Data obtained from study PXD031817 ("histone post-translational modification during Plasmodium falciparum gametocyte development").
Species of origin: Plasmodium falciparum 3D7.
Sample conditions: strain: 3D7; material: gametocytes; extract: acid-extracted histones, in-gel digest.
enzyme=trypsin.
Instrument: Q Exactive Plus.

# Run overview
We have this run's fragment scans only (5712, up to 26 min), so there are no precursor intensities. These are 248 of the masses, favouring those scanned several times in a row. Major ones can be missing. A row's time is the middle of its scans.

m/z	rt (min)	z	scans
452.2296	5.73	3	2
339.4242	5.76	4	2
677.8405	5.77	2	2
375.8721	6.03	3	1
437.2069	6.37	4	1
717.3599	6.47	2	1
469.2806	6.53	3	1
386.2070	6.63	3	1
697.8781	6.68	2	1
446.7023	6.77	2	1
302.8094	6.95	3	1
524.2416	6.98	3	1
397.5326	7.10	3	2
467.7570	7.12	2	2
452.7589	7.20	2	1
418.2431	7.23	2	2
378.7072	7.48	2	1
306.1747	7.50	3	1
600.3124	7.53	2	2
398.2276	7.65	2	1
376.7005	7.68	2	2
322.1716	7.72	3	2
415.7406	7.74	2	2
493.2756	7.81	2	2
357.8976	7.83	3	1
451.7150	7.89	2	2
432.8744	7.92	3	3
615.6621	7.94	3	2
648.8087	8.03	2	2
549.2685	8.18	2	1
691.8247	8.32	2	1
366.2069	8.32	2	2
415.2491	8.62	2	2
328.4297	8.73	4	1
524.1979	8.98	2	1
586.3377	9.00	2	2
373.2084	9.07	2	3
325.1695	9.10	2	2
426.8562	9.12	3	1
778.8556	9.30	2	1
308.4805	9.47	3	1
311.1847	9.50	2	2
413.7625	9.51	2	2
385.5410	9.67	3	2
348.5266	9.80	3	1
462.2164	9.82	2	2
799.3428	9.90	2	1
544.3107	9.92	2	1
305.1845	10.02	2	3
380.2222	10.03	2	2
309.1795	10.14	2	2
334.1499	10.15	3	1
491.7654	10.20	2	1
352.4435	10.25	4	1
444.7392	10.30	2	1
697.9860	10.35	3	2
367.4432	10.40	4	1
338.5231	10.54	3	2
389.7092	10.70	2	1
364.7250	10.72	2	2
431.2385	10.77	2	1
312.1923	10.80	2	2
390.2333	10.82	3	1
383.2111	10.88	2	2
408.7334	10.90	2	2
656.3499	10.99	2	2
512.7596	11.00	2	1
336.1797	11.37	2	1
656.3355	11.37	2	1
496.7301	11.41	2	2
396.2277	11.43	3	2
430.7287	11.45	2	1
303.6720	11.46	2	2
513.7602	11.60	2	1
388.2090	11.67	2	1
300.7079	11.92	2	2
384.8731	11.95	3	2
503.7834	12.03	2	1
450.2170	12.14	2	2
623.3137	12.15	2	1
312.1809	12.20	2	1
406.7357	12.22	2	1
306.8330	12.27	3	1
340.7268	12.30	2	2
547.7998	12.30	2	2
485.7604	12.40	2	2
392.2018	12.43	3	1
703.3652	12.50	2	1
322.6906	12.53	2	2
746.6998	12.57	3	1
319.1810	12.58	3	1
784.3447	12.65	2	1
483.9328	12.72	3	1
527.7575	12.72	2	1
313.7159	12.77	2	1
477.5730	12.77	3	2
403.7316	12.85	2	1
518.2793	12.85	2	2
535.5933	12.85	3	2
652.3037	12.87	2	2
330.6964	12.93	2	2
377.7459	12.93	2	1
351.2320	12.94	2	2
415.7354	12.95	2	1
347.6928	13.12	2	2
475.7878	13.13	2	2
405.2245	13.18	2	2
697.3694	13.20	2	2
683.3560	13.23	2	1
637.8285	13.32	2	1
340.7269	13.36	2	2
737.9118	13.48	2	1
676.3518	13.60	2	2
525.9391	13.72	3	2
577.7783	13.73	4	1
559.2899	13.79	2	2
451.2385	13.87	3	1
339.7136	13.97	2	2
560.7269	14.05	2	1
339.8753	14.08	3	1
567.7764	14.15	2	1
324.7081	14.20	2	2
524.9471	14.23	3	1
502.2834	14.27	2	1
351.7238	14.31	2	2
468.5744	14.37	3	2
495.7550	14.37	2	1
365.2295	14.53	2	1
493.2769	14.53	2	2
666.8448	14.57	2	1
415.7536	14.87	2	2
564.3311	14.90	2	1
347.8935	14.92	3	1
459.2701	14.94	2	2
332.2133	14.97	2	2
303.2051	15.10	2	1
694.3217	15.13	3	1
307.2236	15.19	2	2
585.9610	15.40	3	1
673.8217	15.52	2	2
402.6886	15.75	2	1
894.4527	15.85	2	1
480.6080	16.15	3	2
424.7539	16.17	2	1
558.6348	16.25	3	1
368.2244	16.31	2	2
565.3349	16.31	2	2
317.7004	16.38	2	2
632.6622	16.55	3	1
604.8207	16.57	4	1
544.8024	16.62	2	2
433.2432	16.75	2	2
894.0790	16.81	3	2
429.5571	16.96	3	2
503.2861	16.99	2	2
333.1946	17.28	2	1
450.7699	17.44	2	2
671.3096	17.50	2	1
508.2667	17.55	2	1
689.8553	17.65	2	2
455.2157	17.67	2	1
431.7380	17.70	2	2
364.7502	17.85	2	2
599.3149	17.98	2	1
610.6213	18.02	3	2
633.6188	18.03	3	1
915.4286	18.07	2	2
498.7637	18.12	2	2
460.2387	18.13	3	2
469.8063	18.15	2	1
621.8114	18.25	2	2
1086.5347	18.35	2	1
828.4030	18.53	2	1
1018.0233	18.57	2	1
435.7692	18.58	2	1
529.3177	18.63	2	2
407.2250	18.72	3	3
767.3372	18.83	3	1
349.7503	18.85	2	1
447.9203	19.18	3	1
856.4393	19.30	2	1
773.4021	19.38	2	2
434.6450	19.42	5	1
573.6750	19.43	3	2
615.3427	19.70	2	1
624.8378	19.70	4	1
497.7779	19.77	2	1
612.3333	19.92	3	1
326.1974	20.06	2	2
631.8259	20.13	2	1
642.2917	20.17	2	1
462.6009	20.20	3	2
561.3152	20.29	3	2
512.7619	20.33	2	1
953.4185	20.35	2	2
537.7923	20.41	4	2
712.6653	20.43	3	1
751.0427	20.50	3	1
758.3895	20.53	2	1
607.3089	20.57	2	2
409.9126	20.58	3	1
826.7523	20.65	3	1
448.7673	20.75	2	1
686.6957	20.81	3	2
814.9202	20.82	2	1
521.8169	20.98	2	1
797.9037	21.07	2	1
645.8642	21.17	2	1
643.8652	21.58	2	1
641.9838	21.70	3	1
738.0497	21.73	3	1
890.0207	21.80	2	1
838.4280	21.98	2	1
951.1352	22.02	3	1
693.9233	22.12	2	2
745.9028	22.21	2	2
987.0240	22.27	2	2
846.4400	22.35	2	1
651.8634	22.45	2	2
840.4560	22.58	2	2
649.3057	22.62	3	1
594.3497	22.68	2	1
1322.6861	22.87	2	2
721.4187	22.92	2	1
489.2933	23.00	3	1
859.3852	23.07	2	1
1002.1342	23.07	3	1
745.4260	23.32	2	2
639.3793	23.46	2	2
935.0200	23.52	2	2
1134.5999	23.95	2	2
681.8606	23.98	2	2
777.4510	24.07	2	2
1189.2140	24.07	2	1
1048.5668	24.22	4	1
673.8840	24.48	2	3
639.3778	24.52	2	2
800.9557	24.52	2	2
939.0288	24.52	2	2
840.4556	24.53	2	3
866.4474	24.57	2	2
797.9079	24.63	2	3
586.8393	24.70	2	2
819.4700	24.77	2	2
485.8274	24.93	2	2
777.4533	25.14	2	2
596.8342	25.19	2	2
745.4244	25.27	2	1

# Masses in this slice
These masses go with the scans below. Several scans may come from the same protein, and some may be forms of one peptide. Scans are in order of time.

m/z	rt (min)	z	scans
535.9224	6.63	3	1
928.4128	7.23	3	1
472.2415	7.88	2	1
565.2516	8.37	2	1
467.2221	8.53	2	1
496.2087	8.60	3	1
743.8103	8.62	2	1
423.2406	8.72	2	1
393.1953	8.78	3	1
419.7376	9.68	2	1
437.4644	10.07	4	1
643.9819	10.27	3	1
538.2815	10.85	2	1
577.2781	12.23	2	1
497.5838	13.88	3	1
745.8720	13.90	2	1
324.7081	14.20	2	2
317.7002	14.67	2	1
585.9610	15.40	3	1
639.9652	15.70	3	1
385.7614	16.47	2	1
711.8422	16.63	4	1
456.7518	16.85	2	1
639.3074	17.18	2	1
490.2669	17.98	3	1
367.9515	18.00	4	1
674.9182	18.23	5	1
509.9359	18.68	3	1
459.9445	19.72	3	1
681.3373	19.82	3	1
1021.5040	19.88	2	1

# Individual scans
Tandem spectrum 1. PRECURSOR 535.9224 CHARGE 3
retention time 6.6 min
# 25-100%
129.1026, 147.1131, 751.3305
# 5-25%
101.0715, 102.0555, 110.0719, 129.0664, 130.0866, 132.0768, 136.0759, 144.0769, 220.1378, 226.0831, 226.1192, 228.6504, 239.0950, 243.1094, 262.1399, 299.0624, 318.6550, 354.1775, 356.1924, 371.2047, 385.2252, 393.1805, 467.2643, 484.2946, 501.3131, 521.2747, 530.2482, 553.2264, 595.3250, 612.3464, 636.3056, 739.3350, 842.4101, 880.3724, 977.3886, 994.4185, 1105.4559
First choice: KNQIQNEDDKMDK, confident
Source protein: Regulator of chromosome condensation, putative (PF3D7_0711500, C0H4M6)
Peak assignments:
immonium Q: 101.0715
immonium E: 102.0555
y1-H2O: 129.1026
y1-NH3: 130.0866
y1: 147.1131
b2-NH3: 226.1192
internal-NQ: 243.1094
y2: 262.1399
y5++: 318.6550
b3-NH3: 354.1775
internal-NQI: 356.1924
b3: 371.2047
y3: 393.1805
b4-NH3: 467.2643
y4: 521.2747
precursor-NH3+++: 530.2482
y9-NH3++: 553.2264
b5-NH3: 595.3250
b5: 612.3464
y5: 636.3056
y12++: 739.3350
y6: 751.3305
y7: 880.3724
y8-NH3: 977.3886
y8: 994.4185
y9-NH3: 1105.4559

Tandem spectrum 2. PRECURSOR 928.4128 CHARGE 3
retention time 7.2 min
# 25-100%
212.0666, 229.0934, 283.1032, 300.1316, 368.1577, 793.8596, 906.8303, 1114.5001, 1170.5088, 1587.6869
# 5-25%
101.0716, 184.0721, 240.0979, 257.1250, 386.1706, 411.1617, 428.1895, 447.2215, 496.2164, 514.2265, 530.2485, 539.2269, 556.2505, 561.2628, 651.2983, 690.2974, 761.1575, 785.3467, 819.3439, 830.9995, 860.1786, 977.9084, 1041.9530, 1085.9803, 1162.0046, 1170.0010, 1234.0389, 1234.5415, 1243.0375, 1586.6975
First choice: NNAQQGAQQEQPNNENKAEENKDNA, probable
Source protein: Heat shock protein 70 (PF3D7_1134000, Q8II24)
Peak assignments:
immonium Q: 101.0716
b2-NH3: 212.0666
b2: 229.0934
internal-QQ: 257.1250
b3-NH3: 283.1032
b3: 300.1316
internal-QQE-H2O: 368.1577
internal-QQE: 386.1706
b4-NH3: 411.1617
b4: 428.1895
y4: 447.2215
internal-QQEQ: 514.2265
b5-NH3: 539.2269
b5: 556.2505
y5: 561.2628
y6: 690.2974
y14-NH3++: 785.3467
y14++: 793.8596
y7: 819.3439
y17-NH3++: 977.9084
y18-NH3++: 1041.9530
y19++: 1085.9803
y20++: 1114.5001
y21-NH3++: 1170.0010
y21-NH3++ iso1: 1170.5088
y22-NH3++: 1234.0389
y22-NH3++ iso1: 1234.5415
y14: 1586.6975

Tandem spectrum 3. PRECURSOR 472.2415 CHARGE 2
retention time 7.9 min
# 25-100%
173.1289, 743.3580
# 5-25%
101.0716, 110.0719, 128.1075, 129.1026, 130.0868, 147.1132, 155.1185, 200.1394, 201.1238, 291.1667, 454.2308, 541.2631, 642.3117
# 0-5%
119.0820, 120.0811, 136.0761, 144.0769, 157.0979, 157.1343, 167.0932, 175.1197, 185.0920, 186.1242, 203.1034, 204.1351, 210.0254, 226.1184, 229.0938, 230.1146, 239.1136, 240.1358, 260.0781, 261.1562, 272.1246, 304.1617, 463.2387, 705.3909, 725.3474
First choice: TVTTSYSGK, confident
Source protein: glutamate--tRNA ligase (PF3D7_1349200, Q8IDK7)
Peak assignments:
y1-H2O: 129.1026
y1-NH3: 130.0868
immonium Y: 136.0761
y1: 147.1132
a2: 173.1289
internal-TT-H2O: 185.0920
y2-H2O: 186.1242
b2: 201.1238
internal-TT: 203.1034
y2: 204.1351
y3: 291.1667
y4: 454.2308
precursor-H2O++: 463.2387
y5: 541.2631
y6: 642.3117
y7-H2O: 725.3474
y7: 743.3580

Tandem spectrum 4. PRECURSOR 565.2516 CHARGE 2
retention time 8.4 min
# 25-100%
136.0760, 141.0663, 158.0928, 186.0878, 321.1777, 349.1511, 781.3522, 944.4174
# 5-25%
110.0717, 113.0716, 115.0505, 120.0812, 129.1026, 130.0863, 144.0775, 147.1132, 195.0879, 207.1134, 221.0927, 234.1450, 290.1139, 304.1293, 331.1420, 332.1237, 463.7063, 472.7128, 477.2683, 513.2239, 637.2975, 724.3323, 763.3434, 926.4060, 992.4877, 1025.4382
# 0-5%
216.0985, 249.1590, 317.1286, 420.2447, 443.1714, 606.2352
First choice: NAYGSC[+57.0215]GVSSK, confident
Source protein: Regulator of chromosome condensation, putative (PF3D7_0711500, C0H4M6)
Peak assignments:
y1-H2O: 129.1026
y1-NH3: 130.0863
immonium Y: 136.0760
y1: 147.1132
a2: 158.0928
b2: 186.0878
internal-YG: 221.0927
y2: 234.1450
internal-C[+57.0215]GV: 317.1286
y3: 321.1777
b3-H2O: 331.1420
b3-NH3: 332.1237
b3: 349.1511
y4: 420.2447
y9-H2O++: 463.7063
y9++: 472.7128
y5: 477.2683
y6: 637.2975
y7: 724.3323
y8-H2O: 763.3434
y8: 781.3522
y9-H2O: 926.4060
y9: 944.4174

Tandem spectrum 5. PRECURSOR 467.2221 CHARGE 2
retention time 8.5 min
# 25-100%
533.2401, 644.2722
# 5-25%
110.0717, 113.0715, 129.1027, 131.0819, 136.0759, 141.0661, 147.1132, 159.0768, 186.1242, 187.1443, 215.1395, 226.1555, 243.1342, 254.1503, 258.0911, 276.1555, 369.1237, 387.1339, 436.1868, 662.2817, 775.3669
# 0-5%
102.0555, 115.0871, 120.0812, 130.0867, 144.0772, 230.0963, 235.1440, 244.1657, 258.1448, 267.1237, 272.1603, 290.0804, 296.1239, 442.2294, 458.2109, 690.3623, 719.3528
First choice: GTIEPC[+57.0215]EK, confident
Source protein: Heat shock protein 70 (PF3D7_1134000, Q8II24)
Peak assignments:
immonium E: 102.0555
y1-H2O: 129.1027
y1-NH3: 130.0867
a2: 131.0819
b2-H2O: 141.0661
y1: 147.1132
b2: 159.0768
internal-TI-CO: 187.1443
internal-TI: 215.1395
internal-PC[+57.0215]-CO: 230.0963
internal-IE: 243.1342
a3: 244.1657
b3-H2O: 254.1503
internal-PC[+57.0215]: 258.0911
y2-H2O: 258.1448
y4++: 267.1237
b3: 272.1603
y2: 276.1555
internal-C[+57.0215]E: 290.0804
internal-EPC[+57.0215]-H2O: 369.1237
internal-EPC[+57.0215]: 387.1339
y3: 436.1868
y4: 533.2401
y5-H2O: 644.2722
y5: 662.2817
y6: 775.3669

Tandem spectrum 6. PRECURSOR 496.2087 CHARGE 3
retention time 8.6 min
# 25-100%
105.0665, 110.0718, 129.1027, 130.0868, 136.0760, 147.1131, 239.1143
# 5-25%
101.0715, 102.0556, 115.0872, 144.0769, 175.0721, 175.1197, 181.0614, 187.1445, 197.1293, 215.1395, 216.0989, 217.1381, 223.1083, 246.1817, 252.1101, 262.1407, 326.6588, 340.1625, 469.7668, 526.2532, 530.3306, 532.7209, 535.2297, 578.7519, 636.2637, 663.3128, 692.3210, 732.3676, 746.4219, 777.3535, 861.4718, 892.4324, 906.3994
First choice: SQDSYENHTYDK, confident
Source protein: Regulator of chromosome condensation, putative (PF3D7_0711500, C0H4M6)
Peak assignments:
immonium Q: 101.0715
immonium E: 102.0556
immonium H: 110.0718
y1-H2O: 129.1027
y1-NH3: 130.0868
immonium Y: 136.0760
y1: 147.1131
b2: 216.0989
internal-HT: 239.1143
internal-NH: 252.1101
y2: 262.1407
y4: 526.2532
y8++: 535.2297
y9++: 578.7519
y10++: 636.2637
y5: 663.3128
y6: 777.3535
y7: 906.3994

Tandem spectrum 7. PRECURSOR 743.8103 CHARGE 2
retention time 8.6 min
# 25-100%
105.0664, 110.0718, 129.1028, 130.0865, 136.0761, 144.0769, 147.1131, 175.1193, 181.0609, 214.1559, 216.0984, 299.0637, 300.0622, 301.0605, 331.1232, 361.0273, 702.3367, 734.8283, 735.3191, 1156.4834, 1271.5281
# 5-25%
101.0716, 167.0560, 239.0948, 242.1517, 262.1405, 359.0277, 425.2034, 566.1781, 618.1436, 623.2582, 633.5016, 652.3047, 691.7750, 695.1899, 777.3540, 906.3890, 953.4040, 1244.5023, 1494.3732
Same neutral mass as scan 6, at another charge and at about the same time. Shared peaks include scan 6's b2, y1, y2, y6 and y7.
First choice: SQDSYENHTYDK, confident
Source protein: Regulator of chromosome condensation, putative (PF3D7_0711500, C0H4M6)
Peak assignments:
immonium Q: 101.0716
immonium H: 110.0718
y1-H2O: 129.1028
y1-NH3: 130.0865
immonium Y: 136.0761
y1: 147.1131
b2: 216.0984
y2: 262.1405
b3: 331.1232
y3: 425.2034
y11-NH3++: 691.7750
y6: 777.3540
y7: 906.3890
y9: 1156.4834
y10: 1271.5281

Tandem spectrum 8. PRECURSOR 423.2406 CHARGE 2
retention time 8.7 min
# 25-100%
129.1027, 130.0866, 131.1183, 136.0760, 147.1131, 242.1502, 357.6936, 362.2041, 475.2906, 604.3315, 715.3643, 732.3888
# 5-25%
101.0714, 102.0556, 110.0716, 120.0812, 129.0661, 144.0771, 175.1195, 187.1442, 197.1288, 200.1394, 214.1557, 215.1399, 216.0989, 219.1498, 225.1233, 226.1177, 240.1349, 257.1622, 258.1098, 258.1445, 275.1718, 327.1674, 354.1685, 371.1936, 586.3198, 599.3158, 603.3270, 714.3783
First choice: IQELSQK, confident
Source protein: Regulator of chromosome condensation, putative (PF3D7_0711500, C0H4M6)
Peak assignments:
immonium Q: 101.0714
immonium E: 102.0556
y1-H2O: 129.1027
y1-NH3: 130.0866
y1: 147.1131
a2: 214.1557
internal-SQ: 216.0989
b2-NH3: 225.1233
b2: 242.1502
y2-H2O: 257.1622
internal-QE: 258.1098
y2-NH3: 258.1445
y2: 275.1718
b3-NH3: 354.1685
y6-H2O++: 357.6936
y3: 362.2041
b3: 371.1936
y4: 475.2906
y5-H2O: 586.3198
y5: 604.3315
y6-H2O: 714.3783
y6-NH3: 715.3643
y6: 732.3888

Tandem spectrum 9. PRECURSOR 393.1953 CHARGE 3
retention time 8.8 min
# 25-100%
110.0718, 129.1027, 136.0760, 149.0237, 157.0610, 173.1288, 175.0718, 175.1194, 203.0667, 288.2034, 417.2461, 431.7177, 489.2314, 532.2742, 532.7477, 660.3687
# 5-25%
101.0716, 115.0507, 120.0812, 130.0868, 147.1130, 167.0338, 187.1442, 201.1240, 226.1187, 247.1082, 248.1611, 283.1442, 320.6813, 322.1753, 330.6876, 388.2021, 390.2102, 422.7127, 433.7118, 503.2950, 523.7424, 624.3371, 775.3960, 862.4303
First choice: ISDSDKDELR, confident
Source protein: Heat shock protein 70 (PF3D7_1134000, Q8II24)
Peak assignments:
a2: 173.1288
internal-SD-CO: 175.0718
y1: 175.1194
b2: 201.1240
internal-SD: 203.0667
y2: 288.2034
y5-NH3++: 322.1753
y5++: 330.6876
y6++: 388.2021
y3: 417.2461
y7-H2O++: 422.7127
y7++: 431.7177
y8++: 489.2314
y9-H2O++: 523.7424
y4: 532.2742
y9++: 532.7477
y5: 660.3687
y6: 775.3960
y7: 862.4303

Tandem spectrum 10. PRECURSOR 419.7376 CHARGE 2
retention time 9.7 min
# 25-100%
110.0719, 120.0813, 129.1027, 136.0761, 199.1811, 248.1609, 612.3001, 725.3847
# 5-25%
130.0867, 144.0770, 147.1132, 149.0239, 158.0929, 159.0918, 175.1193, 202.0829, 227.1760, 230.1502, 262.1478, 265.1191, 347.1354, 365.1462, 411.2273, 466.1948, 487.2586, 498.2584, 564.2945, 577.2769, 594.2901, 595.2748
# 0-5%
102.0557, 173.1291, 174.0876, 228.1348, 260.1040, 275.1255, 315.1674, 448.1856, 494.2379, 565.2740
First choice: IINSYTK, possible; or ILNSYTK, possible
Leucine and isoleucine cannot be told apart here.
Source protein: Coatomer subunit gamma (PF3D7_1145100, Q8IHR6)
Peak assignments, assuming the first:
y1-H2O: 129.1027
y1-NH3: 130.0867
immonium Y: 136.0761
y1: 147.1132
internal-NS-CO: 174.0876
a2: 199.1811
internal-NS: 202.0829
b2: 227.1760
internal-IN: 228.1348
y2-H2O: 230.1502
y2: 248.1609
internal-YT: 265.1191
internal-INS: 315.1674
internal-NSY-H2O: 347.1354
internal-NSY: 365.1462
y3: 411.2273
internal-NSYT: 466.1948
y4: 498.2584
y5-H2O: 594.2901
y5-NH3: 595.2748
y5: 612.3001
y6: 725.3847

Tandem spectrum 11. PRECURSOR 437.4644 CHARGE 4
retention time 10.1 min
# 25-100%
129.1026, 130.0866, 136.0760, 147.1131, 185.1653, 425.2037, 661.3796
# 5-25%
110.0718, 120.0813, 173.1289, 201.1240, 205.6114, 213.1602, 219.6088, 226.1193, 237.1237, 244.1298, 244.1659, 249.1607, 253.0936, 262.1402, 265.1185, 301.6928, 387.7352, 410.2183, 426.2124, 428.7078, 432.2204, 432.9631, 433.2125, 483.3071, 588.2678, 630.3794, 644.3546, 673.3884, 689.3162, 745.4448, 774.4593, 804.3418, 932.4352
First choice: GKDHTYIKDTYYDK, confident
Source protein: Regulator of chromosome condensation, putative (PF3D7_0711500, C0H4M6)
Peak assignments:
immonium H: 110.0718
y1-H2O: 129.1026
y1-NH3: 130.0866
immonium Y: 136.0760
y1: 147.1131
b4++: 219.6088
internal-TY-CO: 237.1237
y2-H2O: 244.1298
internal-DH: 253.0936
y2: 262.1402
internal-TY: 265.1185
y3: 425.2037
precursor-H2O++++: 432.9631
precursor-NH3++++: 433.2125
y4: 588.2678
y5: 689.3162
y6: 804.3418
y7: 932.4352

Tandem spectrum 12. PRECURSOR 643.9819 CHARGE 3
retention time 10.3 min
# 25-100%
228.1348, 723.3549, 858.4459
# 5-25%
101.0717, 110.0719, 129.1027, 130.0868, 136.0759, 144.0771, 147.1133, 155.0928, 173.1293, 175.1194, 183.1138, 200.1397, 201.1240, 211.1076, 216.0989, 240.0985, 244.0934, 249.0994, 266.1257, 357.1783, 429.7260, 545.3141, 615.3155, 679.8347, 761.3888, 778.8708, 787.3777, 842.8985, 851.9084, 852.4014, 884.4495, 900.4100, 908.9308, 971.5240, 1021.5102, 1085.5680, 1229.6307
First choice: INEQSEGSNLPSEQNKR, confident
Source protein: Regulator of chromosome condensation, putative (PF3D7_0711500, C0H4M6)
Peak assignments:
immonium Q: 101.0717
y1: 175.1194
a2: 200.1397
b2-NH3: 211.1076
internal-QS: 216.0989
b2: 228.1348
internal-NE: 244.0934
b3: 357.1783
y7++: 429.7260
y4: 545.3141
y11++: 615.3155
y12++: 679.8347
y13++: 723.3549
y6: 761.3888
y14-NH3++: 778.8708
y14++: 787.3777
y15-H2O++: 842.8985
y15++: 851.9084
y7: 858.4459
y16-NH3++: 900.4100
y16++: 908.9308
y8: 971.5240
y9: 1085.5680
y11: 1229.6307

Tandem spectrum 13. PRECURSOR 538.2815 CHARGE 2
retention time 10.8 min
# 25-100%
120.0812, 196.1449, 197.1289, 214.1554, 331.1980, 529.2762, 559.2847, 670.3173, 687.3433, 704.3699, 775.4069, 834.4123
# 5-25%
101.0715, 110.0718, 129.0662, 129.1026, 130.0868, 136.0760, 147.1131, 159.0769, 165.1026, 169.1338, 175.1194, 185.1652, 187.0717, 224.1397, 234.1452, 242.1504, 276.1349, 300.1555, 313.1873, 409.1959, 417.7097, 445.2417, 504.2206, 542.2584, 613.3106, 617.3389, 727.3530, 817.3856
First choice: QIFQNNPSK, confident
Source protein: Heat shock protein 70 (PF3D7_1134000, Q8II24)
Peak assignments:
a1: 101.0715
immonium F: 120.0812
y1-H2O: 129.1026
y1-NH3: 130.0868
y1: 147.1131
a2: 214.1554
b2-H2O: 224.1397
y2: 234.1452
b2: 242.1504
internal-FQ: 276.1349
y3-H2O: 313.1873
y3: 331.1980
y7-NH3++: 409.1959
y7++: 417.7097
y4: 445.2417
internal-FQNN: 504.2206
precursor-H2O++: 529.2762
y5-NH3: 542.2584
y5: 559.2847
b5-H2O: 613.3106
y6-NH3: 670.3173
y6: 687.3433
b6-H2O: 727.3530
y7-NH3: 817.3856
y7: 834.4123

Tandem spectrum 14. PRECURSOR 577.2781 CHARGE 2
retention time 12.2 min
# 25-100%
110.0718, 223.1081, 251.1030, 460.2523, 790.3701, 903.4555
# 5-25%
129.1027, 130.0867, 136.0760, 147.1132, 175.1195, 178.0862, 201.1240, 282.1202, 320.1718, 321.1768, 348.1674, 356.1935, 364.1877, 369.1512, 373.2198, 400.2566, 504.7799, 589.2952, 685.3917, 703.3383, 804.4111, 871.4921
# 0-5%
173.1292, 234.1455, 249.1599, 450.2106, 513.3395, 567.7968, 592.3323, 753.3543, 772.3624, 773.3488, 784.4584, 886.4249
First choice: SYLSNESPTR, confident
Source protein: Regulator of chromosome condensation, putative (PF3D7_0711500, C0H4M6)
Peak assignments:
immonium Y: 136.0760
internal-LS-CO: 173.1292
y1: 175.1195
internal-LS: 201.1240
a2: 223.1081
b2: 251.1030
y3-NH3: 356.1935
b3: 364.1877
y3: 373.2198
y4: 460.2523
y5: 589.2952
y6: 703.3383
y7-H2O: 772.3624
y7-NH3: 773.3488
y7: 790.3701
y8-NH3: 886.4249
y8: 903.4555
Likely co-fragmented peptide: SGHSVGDLPGVK [z=2] - y1 147.1132, b3 282.1202, b4 369.1512, y4 400.2566, y5 513.3395, y7 685.3917, b8 753.3543, y8 784.4584, y9 871.4921

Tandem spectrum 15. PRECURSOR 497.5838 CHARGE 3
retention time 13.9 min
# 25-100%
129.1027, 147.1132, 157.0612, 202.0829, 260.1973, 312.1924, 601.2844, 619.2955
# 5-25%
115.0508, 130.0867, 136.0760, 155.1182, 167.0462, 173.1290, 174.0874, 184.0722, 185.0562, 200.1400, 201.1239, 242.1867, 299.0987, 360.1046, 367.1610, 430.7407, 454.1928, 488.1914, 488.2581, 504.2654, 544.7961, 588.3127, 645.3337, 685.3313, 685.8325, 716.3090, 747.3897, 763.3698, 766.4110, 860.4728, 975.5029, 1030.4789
First choice: SNNSIDLKDEDIK, confident
Source protein: Regulator of chromosome condensation, putative (PF3D7_0711500, C0H4M6)
Peak assignments:
y1-H2O: 129.1027
y1-NH3: 130.0867
y1: 147.1132
internal-SI-CO: 173.1290
a2: 174.0874
b2-H2O: 184.0722
b2-NH3: 185.0562
internal-SI: 201.1239
b2: 202.0829
y2-H2O: 242.1867
y2: 260.1973
b3-NH3: 299.0987
internal-DED: 360.1046
y7++: 430.7407
y8++: 488.2581
y4: 504.2654
y9++: 544.7961
y10++: 588.3127
y5-H2O: 601.2844
y5: 619.2955
y11++: 645.3337
y6: 747.3897
y7: 860.4728
y8: 975.5029

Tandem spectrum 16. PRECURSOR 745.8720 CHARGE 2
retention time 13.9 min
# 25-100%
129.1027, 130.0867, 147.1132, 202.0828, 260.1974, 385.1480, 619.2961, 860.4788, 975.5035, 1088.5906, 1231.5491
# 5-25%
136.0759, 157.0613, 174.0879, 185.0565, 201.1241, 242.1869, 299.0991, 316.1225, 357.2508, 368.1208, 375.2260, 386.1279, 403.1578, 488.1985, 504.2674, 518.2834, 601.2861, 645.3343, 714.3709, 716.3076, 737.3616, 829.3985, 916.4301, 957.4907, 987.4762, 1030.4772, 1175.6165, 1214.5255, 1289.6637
Same neutral mass as scan 15, at another charge and at about the same time. Recurring here: scan 15's b2, y1, y2, y4, y5, y7, y8 and y11++.
First choice: SNNSIDLKDEDIK, confident
Source protein: Regulator of chromosome condensation, putative (PF3D7_0711500, C0H4M6)
Peak assignments:
y1-H2O: 129.1027
y1-NH3: 130.0867
y1: 147.1132
a2: 174.0879
b2-NH3: 185.0565
internal-SI: 201.1241
b2: 202.0828
y2-H2O: 242.1869
y2: 260.1974
b3-NH3: 299.0991
b3: 316.1225
y3: 375.2260
b4-H2O: 385.1480
b4-NH3: 386.1279
b4: 403.1578
internal-KDED: 488.1985
y4: 504.2674
y5-H2O: 601.2861
y5: 619.2961
y11++: 645.3343
precursor-NH3++: 737.3616
y7: 860.4788
y8-H2O: 957.4907
y8: 975.5035
b9: 987.4762
y9: 1088.5906
y10: 1175.6165
b11-NH3: 1214.5255
b11: 1231.5491
y11: 1289.6637

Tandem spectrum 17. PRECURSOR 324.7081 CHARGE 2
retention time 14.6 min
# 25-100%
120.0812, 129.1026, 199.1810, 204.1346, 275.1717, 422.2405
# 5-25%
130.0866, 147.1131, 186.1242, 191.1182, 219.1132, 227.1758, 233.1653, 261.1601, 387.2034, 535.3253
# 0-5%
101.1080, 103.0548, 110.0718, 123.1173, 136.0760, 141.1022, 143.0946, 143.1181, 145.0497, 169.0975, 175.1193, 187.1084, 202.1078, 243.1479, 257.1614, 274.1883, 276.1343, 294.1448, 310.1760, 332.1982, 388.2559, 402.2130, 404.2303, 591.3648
First choice: no reliable match

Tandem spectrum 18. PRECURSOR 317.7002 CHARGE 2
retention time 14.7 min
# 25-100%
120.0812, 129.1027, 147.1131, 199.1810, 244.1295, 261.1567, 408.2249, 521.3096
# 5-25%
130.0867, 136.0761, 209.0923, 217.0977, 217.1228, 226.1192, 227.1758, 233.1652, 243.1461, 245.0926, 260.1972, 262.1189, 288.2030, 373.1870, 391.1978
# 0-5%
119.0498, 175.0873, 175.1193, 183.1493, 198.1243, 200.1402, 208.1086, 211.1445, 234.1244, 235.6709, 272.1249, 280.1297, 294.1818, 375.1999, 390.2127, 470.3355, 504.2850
First choice: not identified

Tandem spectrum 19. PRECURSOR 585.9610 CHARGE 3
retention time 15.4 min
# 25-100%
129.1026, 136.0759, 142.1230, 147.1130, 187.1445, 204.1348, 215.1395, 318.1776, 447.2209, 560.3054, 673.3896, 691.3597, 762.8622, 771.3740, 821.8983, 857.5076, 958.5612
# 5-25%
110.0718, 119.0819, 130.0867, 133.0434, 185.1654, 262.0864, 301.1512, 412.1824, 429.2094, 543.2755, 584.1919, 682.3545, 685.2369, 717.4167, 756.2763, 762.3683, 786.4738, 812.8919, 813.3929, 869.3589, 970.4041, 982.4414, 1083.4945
First choice: ITC[+57.0215]GDNHTAILLENGK, confident
Source protein: Regulator of chromosome condensation, putative (PF3D7_0711500, C0H4M6)
Peak assignments:
immonium H: 110.0718
y1-H2O: 129.1026
y1-NH3: 130.0867
immonium C(cam): 133.0434
y1: 147.1130
a2: 187.1445
y2: 204.1348
b2: 215.1395
internal-TC[+57.0215]: 262.0864
y3-NH3: 301.1512
y3: 318.1776
y4-H2O: 429.2094
y4: 447.2209
y5-NH3: 543.2755
y5: 560.3054
y6: 673.3896
y13-H2O++: 682.3545
y13++: 691.3597
y14-H2O++: 762.3683
y14-NH3++: 762.8622
y14++: 771.3740
y7: 786.4738
y15-H2O++: 812.8919
y15-NH3++: 813.3929
y15++: 821.8983
y8: 857.5076
y9: 958.5612
b9: 970.4041
b10: 1083.4945

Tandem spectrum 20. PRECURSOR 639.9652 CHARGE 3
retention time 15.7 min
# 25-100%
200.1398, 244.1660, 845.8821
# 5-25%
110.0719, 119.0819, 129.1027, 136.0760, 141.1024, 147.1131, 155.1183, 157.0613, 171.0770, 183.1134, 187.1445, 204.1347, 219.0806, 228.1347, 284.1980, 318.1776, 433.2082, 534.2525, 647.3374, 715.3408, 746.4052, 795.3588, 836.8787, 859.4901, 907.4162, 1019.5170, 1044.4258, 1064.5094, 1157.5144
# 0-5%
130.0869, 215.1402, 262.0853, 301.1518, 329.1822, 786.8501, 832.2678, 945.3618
First choice: NITC[+57.0215]GTDHC[+57.0215]LVLTDNGK, confident
Source protein: Regulator of chromosome condensation, putative (PF3D7_0711500, C0H4M6)
Peak assignments:
immonium H: 110.0719
y1-H2O: 129.1027
y1-NH3: 130.0869
y1: 147.1131
internal-IT-CO: 187.1445
a2: 200.1398
y2: 204.1347
internal-IT: 215.1402
b2: 228.1347
internal-TC[+57.0215]: 262.0853
y3-NH3: 301.1518
y3: 318.1776
b3: 329.1822
y4: 433.2082
y5: 534.2525
y6: 647.3374
y13++: 715.3408
y7: 746.4052
y14-NH3++: 786.8501
y14++: 795.3588
y15-H2O++: 836.8787
y15++: 845.8821
y8: 859.4901
y9: 1019.5170

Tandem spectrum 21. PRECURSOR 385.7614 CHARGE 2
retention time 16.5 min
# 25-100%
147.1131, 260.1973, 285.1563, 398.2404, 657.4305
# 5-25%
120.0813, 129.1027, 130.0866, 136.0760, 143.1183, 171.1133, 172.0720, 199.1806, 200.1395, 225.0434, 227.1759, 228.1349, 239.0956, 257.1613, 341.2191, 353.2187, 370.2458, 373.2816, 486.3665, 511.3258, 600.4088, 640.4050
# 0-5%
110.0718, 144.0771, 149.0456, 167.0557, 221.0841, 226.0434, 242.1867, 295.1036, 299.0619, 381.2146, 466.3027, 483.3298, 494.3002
First choice: LGNIIIK, confident
Source protein: glutamate--tRNA ligase (PF3D7_1349200, Q8IDK7)
Peak assignments:
y1-H2O: 129.1027
y1-NH3: 130.0866
a2: 143.1183
internal-GN-CO: 144.0771
y1: 147.1131
b2: 171.1133
internal-GN: 172.0720
internal-II-CO: 199.1806
internal-NI-CO: 200.1395
internal-II: 227.1759
internal-NI: 228.1349
y2-H2O: 242.1867
a3: 257.1613
y2: 260.1973
b3: 285.1563
internal-NII: 341.2191
a4: 370.2458
y3: 373.2816
b4-NH3: 381.2146
b4: 398.2404
a5: 483.3298
y4: 486.3665
b5-NH3: 494.3002
b5: 511.3258
y5: 600.4088
y6-NH3: 640.4050
y6: 657.4305

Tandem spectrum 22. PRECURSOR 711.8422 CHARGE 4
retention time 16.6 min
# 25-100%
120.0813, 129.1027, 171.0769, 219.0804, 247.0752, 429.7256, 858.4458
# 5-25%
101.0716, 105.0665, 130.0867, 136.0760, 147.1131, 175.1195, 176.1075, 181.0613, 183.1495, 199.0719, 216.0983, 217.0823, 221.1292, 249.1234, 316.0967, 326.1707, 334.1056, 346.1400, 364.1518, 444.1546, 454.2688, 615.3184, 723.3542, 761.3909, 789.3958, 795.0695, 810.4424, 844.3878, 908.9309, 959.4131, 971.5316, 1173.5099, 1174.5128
Against scan 12, the neutral mass is about 914.42 Da heavier. The peaks in common include scan 12's y1, y6, y7, y7++, y8, y11++, y13++ and y16++.
First choice: DMSQPLDKINEQSEGSNLPSEQNKR, probable
Source protein: Regulator of chromosome condensation, putative (PF3D7_0711500, C0H4M6)
Peak assignments:
immonium Q: 101.0716
y1: 175.1195
internal-SE-H2O: 199.0719
internal-SQ: 216.0983
internal-SE: 217.0823
a2: 219.0804
b2: 247.0752
b3-H2O: 316.0967
internal-PLD: 326.1707
b3: 334.1056
y7++: 429.7256
b4-H2O: 444.1546
internal-PLDK: 454.2688
y11++: 615.3184
y13++: 723.3542
y6: 761.3909
y21+++: 795.0695
y7: 858.4458
y16++: 908.9309
y8: 971.5316

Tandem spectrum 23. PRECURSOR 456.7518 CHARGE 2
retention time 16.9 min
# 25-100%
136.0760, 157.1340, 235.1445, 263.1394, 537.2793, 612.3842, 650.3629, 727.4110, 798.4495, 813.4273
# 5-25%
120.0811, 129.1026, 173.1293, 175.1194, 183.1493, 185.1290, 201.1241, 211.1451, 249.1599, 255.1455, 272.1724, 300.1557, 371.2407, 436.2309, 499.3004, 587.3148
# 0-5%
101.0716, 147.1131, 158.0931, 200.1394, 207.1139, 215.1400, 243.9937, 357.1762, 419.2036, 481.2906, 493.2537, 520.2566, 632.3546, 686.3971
First choice: VYITGGFR, confident
Source protein: Regulator of chromosome condensation, putative (PF3D7_0711500, C0H4M6)
Peak assignments:
immonium F: 120.0811
immonium Y: 136.0760
y1-NH3: 158.0931
y1: 175.1194
internal-IT: 215.1400
a2: 235.1445
b2: 263.1394
y4-NH3: 419.2036
y4: 436.2309
y5-NH3: 520.2566
y5: 537.2793
y6-H2O: 632.3546
y6: 650.3629
y7: 813.4273

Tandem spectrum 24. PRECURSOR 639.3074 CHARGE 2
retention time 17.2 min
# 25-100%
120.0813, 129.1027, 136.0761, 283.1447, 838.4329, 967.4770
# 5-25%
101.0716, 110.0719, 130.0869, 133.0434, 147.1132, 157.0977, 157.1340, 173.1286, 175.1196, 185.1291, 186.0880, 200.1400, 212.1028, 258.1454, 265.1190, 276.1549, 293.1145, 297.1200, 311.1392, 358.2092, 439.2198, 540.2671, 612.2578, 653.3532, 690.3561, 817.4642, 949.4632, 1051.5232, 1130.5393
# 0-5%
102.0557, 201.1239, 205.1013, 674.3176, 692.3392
First choice: FYEGQLTYEK, confident
Source protein: Plasmepsin I (PMI, Q7KQM4)
Peak assignments:
immonium Q: 101.0716
immonium E: 102.0557
immonium F: 120.0813
y1-H2O: 129.1027
y1-NH3: 130.0869
immonium Y: 136.0761
y1: 147.1132
internal-GQ: 186.0880
y2-H2O: 258.1454
internal-TY: 265.1190
y2: 276.1549
a2: 283.1447
internal-YE: 293.1145
b2: 311.1392
y3: 439.2198
y4: 540.2671
y5: 653.3532
y7: 838.4329
y8-H2O: 949.4632
y8: 967.4770
y9: 1130.5393

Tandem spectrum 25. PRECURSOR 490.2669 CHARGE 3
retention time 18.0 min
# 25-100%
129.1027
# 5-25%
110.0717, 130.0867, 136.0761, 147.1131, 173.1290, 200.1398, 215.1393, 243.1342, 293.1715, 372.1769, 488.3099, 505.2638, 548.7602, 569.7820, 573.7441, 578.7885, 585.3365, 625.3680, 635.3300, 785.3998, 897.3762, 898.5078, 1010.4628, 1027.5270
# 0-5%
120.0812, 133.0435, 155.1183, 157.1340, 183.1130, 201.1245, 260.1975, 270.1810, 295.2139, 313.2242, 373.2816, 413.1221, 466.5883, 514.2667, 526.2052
First choice: AKLEELC[+57.0215]HDLLK, confident
Source protein: Heat shock protein 70 (PF3D7_1134000, Q8II24)
Peak assignments:
immonium H: 110.0717
y1-H2O: 129.1027
y1-NH3: 130.0867
immonium C(cam): 133.0435
y1: 147.1131
b2-NH3: 183.1130
b2: 200.1398
internal-LE-CO: 215.1393
internal-LE: 243.1342
y2: 260.1975
b3-H2O: 295.2139
b3: 313.2242
internal-LEE: 372.1769
y3: 373.2816
internal-C[+57.0215]HD: 413.1221
y11+++: 466.5883
y4: 488.3099
y8-H2O++: 505.2638
y8++: 514.2667
internal-LC[+57.0215]HD: 526.2052
b9++: 548.7602
y9-H2O++: 569.7820
y9++: 578.7885
y5: 625.3680
y10++: 635.3300
y6: 785.3998
y8: 1027.5270

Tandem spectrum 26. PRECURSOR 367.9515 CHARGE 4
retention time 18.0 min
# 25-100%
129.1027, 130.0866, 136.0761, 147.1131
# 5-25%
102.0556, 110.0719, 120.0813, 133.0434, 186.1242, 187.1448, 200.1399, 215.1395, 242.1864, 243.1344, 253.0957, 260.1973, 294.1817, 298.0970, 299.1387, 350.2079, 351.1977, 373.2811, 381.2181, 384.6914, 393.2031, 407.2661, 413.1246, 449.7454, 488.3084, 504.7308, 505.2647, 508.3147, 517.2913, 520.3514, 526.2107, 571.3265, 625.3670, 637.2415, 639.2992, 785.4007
The same neutral mass as scan 25, at another charge and at about the same time. The peaks in common include scan 25's b2, y1, y2, y3, y4, y5 and y6.
First choice: AKLEELC[+57.0215]HDLLK, confident
Source protein: Heat shock protein 70 (PF3D7_1134000, Q8II24)
Peak assignments:
immonium E: 102.0556
immonium H: 110.0719
y1-H2O: 129.1027
y1-NH3: 130.0866
immonium C(cam): 133.0434
y1: 147.1131
y3++: 187.1448
b2: 200.1399
y2-H2O: 242.1864
y2: 260.1973
y3: 373.2811
y6-NH3++: 384.6914
y6++: 393.2031
internal-C[+57.0215]HD: 413.1246
y7++: 449.7454
y4: 488.3084
y8-H2O++: 505.2647
internal-LC[+57.0215]HD: 526.2107
y5: 625.3670
y6: 785.4007

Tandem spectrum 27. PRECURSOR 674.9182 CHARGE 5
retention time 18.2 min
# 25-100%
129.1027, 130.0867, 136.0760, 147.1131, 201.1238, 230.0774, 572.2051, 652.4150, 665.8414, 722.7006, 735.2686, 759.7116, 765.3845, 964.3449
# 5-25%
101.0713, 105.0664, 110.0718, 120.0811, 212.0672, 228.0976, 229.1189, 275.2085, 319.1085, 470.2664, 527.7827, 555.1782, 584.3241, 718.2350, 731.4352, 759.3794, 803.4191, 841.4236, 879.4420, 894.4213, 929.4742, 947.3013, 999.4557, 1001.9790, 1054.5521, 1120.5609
First choice: DNNNNYNDIQNENRDLEQIDAHDEIVKK, probable
Source protein: Regulator of chromosome condensation, putative (PF3D7_0711500, C0H4M6)
Peak assignments:
immonium Q: 101.0713
immonium H: 110.0718
y1-H2O: 129.1027
y1-NH3: 130.0867
immonium Y: 136.0760
y1: 147.1131
internal-DI-CO: 201.1238
b2-H2O: 212.0672
internal-DI: 229.1189
b2: 230.0774
y2: 275.2085
y8++: 470.2664
y9++: 527.7827
b5-NH3: 555.1782
b5: 572.2051
y10++: 584.3241
b6-NH3: 718.2350
y18+++: 722.7006
y6: 731.4352
b6: 735.2686
y19+++: 765.3845
y21+++: 841.4236
y22+++: 879.4420
b8-NH3: 947.3013
b8: 964.3449
y9: 1054.5521

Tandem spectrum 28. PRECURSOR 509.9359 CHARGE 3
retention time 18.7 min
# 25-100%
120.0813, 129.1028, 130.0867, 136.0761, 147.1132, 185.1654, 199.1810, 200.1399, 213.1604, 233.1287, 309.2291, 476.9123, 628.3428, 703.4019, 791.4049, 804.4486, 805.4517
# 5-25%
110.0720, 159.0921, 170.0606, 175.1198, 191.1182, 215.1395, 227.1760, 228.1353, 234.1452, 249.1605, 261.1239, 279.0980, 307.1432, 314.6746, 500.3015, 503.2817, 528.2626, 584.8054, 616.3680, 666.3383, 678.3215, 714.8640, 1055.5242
First choice: VPYIC[+57.0215]SSDKIFAK, probable
Source protein: glutamate--tRNA ligase (PF3D7_1349200, Q8IDK7)
Peak assignments:
immonium F: 120.0813
y1-H2O: 129.1028
y1-NH3: 130.0867
immonium Y: 136.0761
y1: 147.1132
y2-H2O: 200.1399
y12+++: 476.9123
y9++: 528.2626
y10++: 584.8054
y11++: 666.3383
y12++: 714.8640
y9: 1055.5242

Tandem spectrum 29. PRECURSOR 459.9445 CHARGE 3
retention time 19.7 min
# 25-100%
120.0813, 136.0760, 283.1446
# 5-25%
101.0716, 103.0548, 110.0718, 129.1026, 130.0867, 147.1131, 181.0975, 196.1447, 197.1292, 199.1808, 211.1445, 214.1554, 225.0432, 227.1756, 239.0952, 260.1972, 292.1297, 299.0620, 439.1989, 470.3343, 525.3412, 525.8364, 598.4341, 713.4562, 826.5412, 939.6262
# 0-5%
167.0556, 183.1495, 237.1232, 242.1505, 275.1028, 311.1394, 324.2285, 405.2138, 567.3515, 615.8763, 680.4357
First choice: FYQIIDKPIIK, confident
Source protein: Regulator of chromosome condensation, putative (PF3D7_0711500, C0H4M6)
Peak assignments:
immonium Q: 101.0716
immonium F: 120.0813
y1-H2O: 129.1026
y1-NH3: 130.0867
immonium Y: 136.0760
y1: 147.1131
internal-PI-CO: 183.1495
internal-II-CO: 199.1808
internal-PI: 211.1445
internal-QI-CO: 214.1554
internal-II: 227.1756
internal-QI: 242.1505
y2: 260.1972
a2: 283.1446
internal-YQ: 292.1297
b2: 311.1394
internal-PII: 324.2285
internal-YQI: 405.2138
b3: 439.1989
y4: 470.3343
y9-H2O++: 525.3412
y9-NH3++: 525.8364
y5: 598.4341
y10++: 615.8763
y6: 713.4562
y7: 826.5412
y8: 939.6262

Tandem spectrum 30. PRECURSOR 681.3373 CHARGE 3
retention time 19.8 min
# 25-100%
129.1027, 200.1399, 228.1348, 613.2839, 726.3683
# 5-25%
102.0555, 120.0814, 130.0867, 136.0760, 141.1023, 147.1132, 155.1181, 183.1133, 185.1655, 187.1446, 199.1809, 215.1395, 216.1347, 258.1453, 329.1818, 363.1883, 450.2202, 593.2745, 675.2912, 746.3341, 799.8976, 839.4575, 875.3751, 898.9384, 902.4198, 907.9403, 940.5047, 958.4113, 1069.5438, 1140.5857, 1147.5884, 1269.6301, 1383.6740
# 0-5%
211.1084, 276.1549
First choice: NLTDSKNEAETLIYSSEK, confident
Source protein: Heat shock protein 70 (PF3D7_1134000, Q8II24)
Peak assignments:
immonium E: 102.0555
y1-H2O: 129.1027
y1-NH3: 130.0867
immonium Y: 136.0760
y1: 147.1132
internal-LT-CO: 187.1446
a2: 200.1399
b2-NH3: 211.1084
internal-LT: 215.1395
internal-SK: 216.1347
b2: 228.1348
y2-H2O: 258.1453
y2: 276.1549
b3: 329.1818
y3: 363.1883
y4: 450.2202
b11-H2O++: 593.2745
y5: 613.2839
y6: 726.3683
y14++: 799.8976
y7: 839.4575
y16-H2O++: 898.9384
b8: 902.4198
y16++: 907.9403
y8: 940.5047
y9: 1069.5438
y10: 1140.5857
y11: 1269.6301
y12: 1383.6740

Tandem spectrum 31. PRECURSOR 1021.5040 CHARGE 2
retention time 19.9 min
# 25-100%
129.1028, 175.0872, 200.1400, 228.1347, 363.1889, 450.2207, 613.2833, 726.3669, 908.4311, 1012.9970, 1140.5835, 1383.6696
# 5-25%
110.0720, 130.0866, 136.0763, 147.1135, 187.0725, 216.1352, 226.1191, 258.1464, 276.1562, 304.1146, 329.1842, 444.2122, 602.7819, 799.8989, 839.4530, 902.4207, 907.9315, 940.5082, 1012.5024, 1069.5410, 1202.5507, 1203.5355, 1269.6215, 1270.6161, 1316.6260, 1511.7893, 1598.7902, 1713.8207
Same neutral mass as scan 30, in a different charge state and at about the same time. Recurring here: that scan's y7, y8, y9, y10, y11, y12, y14++ and y16++.
First choice: NLTDSKNEAETLIYSSEK, confident
Source protein: Heat shock protein 70 (PF3D7_1134000, Q8II24)
Peak assignments:
y1-H2O: 129.1028
y1-NH3: 130.0866
immonium Y: 136.0763
y1: 147.1135
a2: 200.1400
internal-SK: 216.1352
b2: 228.1347
y2-H2O: 258.1464
y2: 276.1562
internal-TDS: 304.1146
b3: 329.1842
y3: 363.1889
b4: 444.2122
y4: 450.2207
y5: 613.2833
y6: 726.3669
y14++: 799.8989
y7: 839.4530
b8: 902.4207
y16++: 907.9315
y16++ iso1: 908.4311
y8: 940.5082
precursor-H2O++: 1012.5024
precursor-NH3++: 1012.9970
y9: 1069.5410
y10: 1140.5835
b11: 1203.5355
y11: 1269.6215
y11 iso1: 1270.6161
b12: 1316.6260
y12: 1383.6696
y14: 1598.7902
y15: 1713.8207

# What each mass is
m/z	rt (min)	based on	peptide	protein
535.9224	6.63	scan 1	KNQIQNEDDKMDK	Regulator of chromosome condensation, putative (C0H4M6)
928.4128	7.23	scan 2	NNAQQGAQQEQPNNENKAEENKDNA	Heat shock protein 70 (Q8II24)
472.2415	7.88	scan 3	TVTTSYSGK	glutamate--tRNA ligase (Q8IDK7)
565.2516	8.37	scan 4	NAYGSC[+57.0215]GVSSK	Regulator of chromosome condensation, putative (C0H4M6)
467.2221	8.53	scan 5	GTIEPC[+57.0215]EK	Heat shock protein 70 (Q8II24)
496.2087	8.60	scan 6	SQDSYENHTYDK	Regulator of chromosome condensation, putative (C0H4M6)
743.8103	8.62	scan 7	SQDSYENHTYDK	Regulator of chromosome condensation, putative (C0H4M6)
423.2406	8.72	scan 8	IQELSQK	Regulator of chromosome condensation, putative (C0H4M6)
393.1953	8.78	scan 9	ISDSDKDELR	Heat shock protein 70 (Q8II24)
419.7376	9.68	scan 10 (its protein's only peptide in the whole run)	IINSYTK (I or L uncertain)	Coatomer subunit gamma (Q8IHR6) (rests on one peptide)
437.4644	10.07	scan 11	GKDHTYIKDTYYDK	Regulator of chromosome condensation, putative (C0H4M6)
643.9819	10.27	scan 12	INEQSEGSNLPSEQNKR	Regulator of chromosome condensation, putative (C0H4M6)
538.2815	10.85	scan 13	QIFQNNPSK	Heat shock protein 70 (Q8II24)
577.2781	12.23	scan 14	SYLSNESPTR	Regulator of chromosome condensation, putative (C0H4M6)
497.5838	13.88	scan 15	SNNSIDLKDEDIK	Regulator of chromosome condensation, putative (C0H4M6)
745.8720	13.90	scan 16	SNNSIDLKDEDIK	Regulator of chromosome condensation, putative (C0H4M6)
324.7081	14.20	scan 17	no label	-
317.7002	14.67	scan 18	no label	-
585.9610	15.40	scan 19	ITC[+57.0215]GDNHTAILLENGK	Regulator of chromosome condensation, putative (C0H4M6)
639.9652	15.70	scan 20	NITC[+57.0215]GTDHC[+57.0215]LVLTDNGK	Regulator of chromosome condensation, putative (C0H4M6)
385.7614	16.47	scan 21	LGNIIIK	glutamate--tRNA ligase (Q8IDK7)
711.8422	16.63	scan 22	DMSQPLDKINEQSEGSNLPSEQNKR	Regulator of chromosome condensation, putative (C0H4M6)
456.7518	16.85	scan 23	VYITGGFR	Regulator of chromosome condensation, putative (C0H4M6)
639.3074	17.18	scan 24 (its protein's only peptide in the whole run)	FYEGQLTYEK	PMI (rests on one peptide)
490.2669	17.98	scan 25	AKLEELC[+57.0215]HDLLK	Heat shock protein 70 (Q8II24)
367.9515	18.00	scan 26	AKLEELC[+57.0215]HDLLK	Heat shock protein 70 (Q8II24)
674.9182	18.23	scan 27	DNNNNYNDIQNENRDLEQIDAHDEIVKK	Regulator of chromosome condensation, putative (C0H4M6)
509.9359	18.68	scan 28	VPYIC[+57.0215]SSDKIFAK	glutamate--tRNA ligase (Q8IDK7)
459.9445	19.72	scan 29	FYQIIDKPIIK	Regulator of chromosome condensation, putative (C0H4M6)
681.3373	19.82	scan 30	NLTDSKNEAETLIYSSEK	Heat shock protein 70 (Q8II24)
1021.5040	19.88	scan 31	NLTDSKNEAETLIYSSEK	Heat shock protein 70 (Q8II24)

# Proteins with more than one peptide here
- Scans 1, 4, 6, 7, 8, 11, 12, 14, 15, 16, 19, 20, 22, 23, 27 and 29: 14 peptides of Regulator of chromosome condensation, putative (PF3D7_0711500, C0H4M6). These scans cover residues 102-125, 175-199, 291-301, 311-317, 373-389, 489-516, 522-534, 543-556, 565-589, 597-606 and 627-637 of its 688 residues.
- Scans 2, 5, 9, 13, 25, 26, 30 and 31: 6 peptides of Heat shock protein 70 (PF3D7_1134000, Q8II24). These scans cover residues 337-356, 389-397, 565-582, 591-600 and 639-663 of its 663 residues.
- Scans 3, 21 and 28: 3 peptides of glutamate--tRNA ligase (PF3D7_1349200, Q8IDK7). These scans cover residues 120-132, 294-302 and 687-693 of its 863 residues.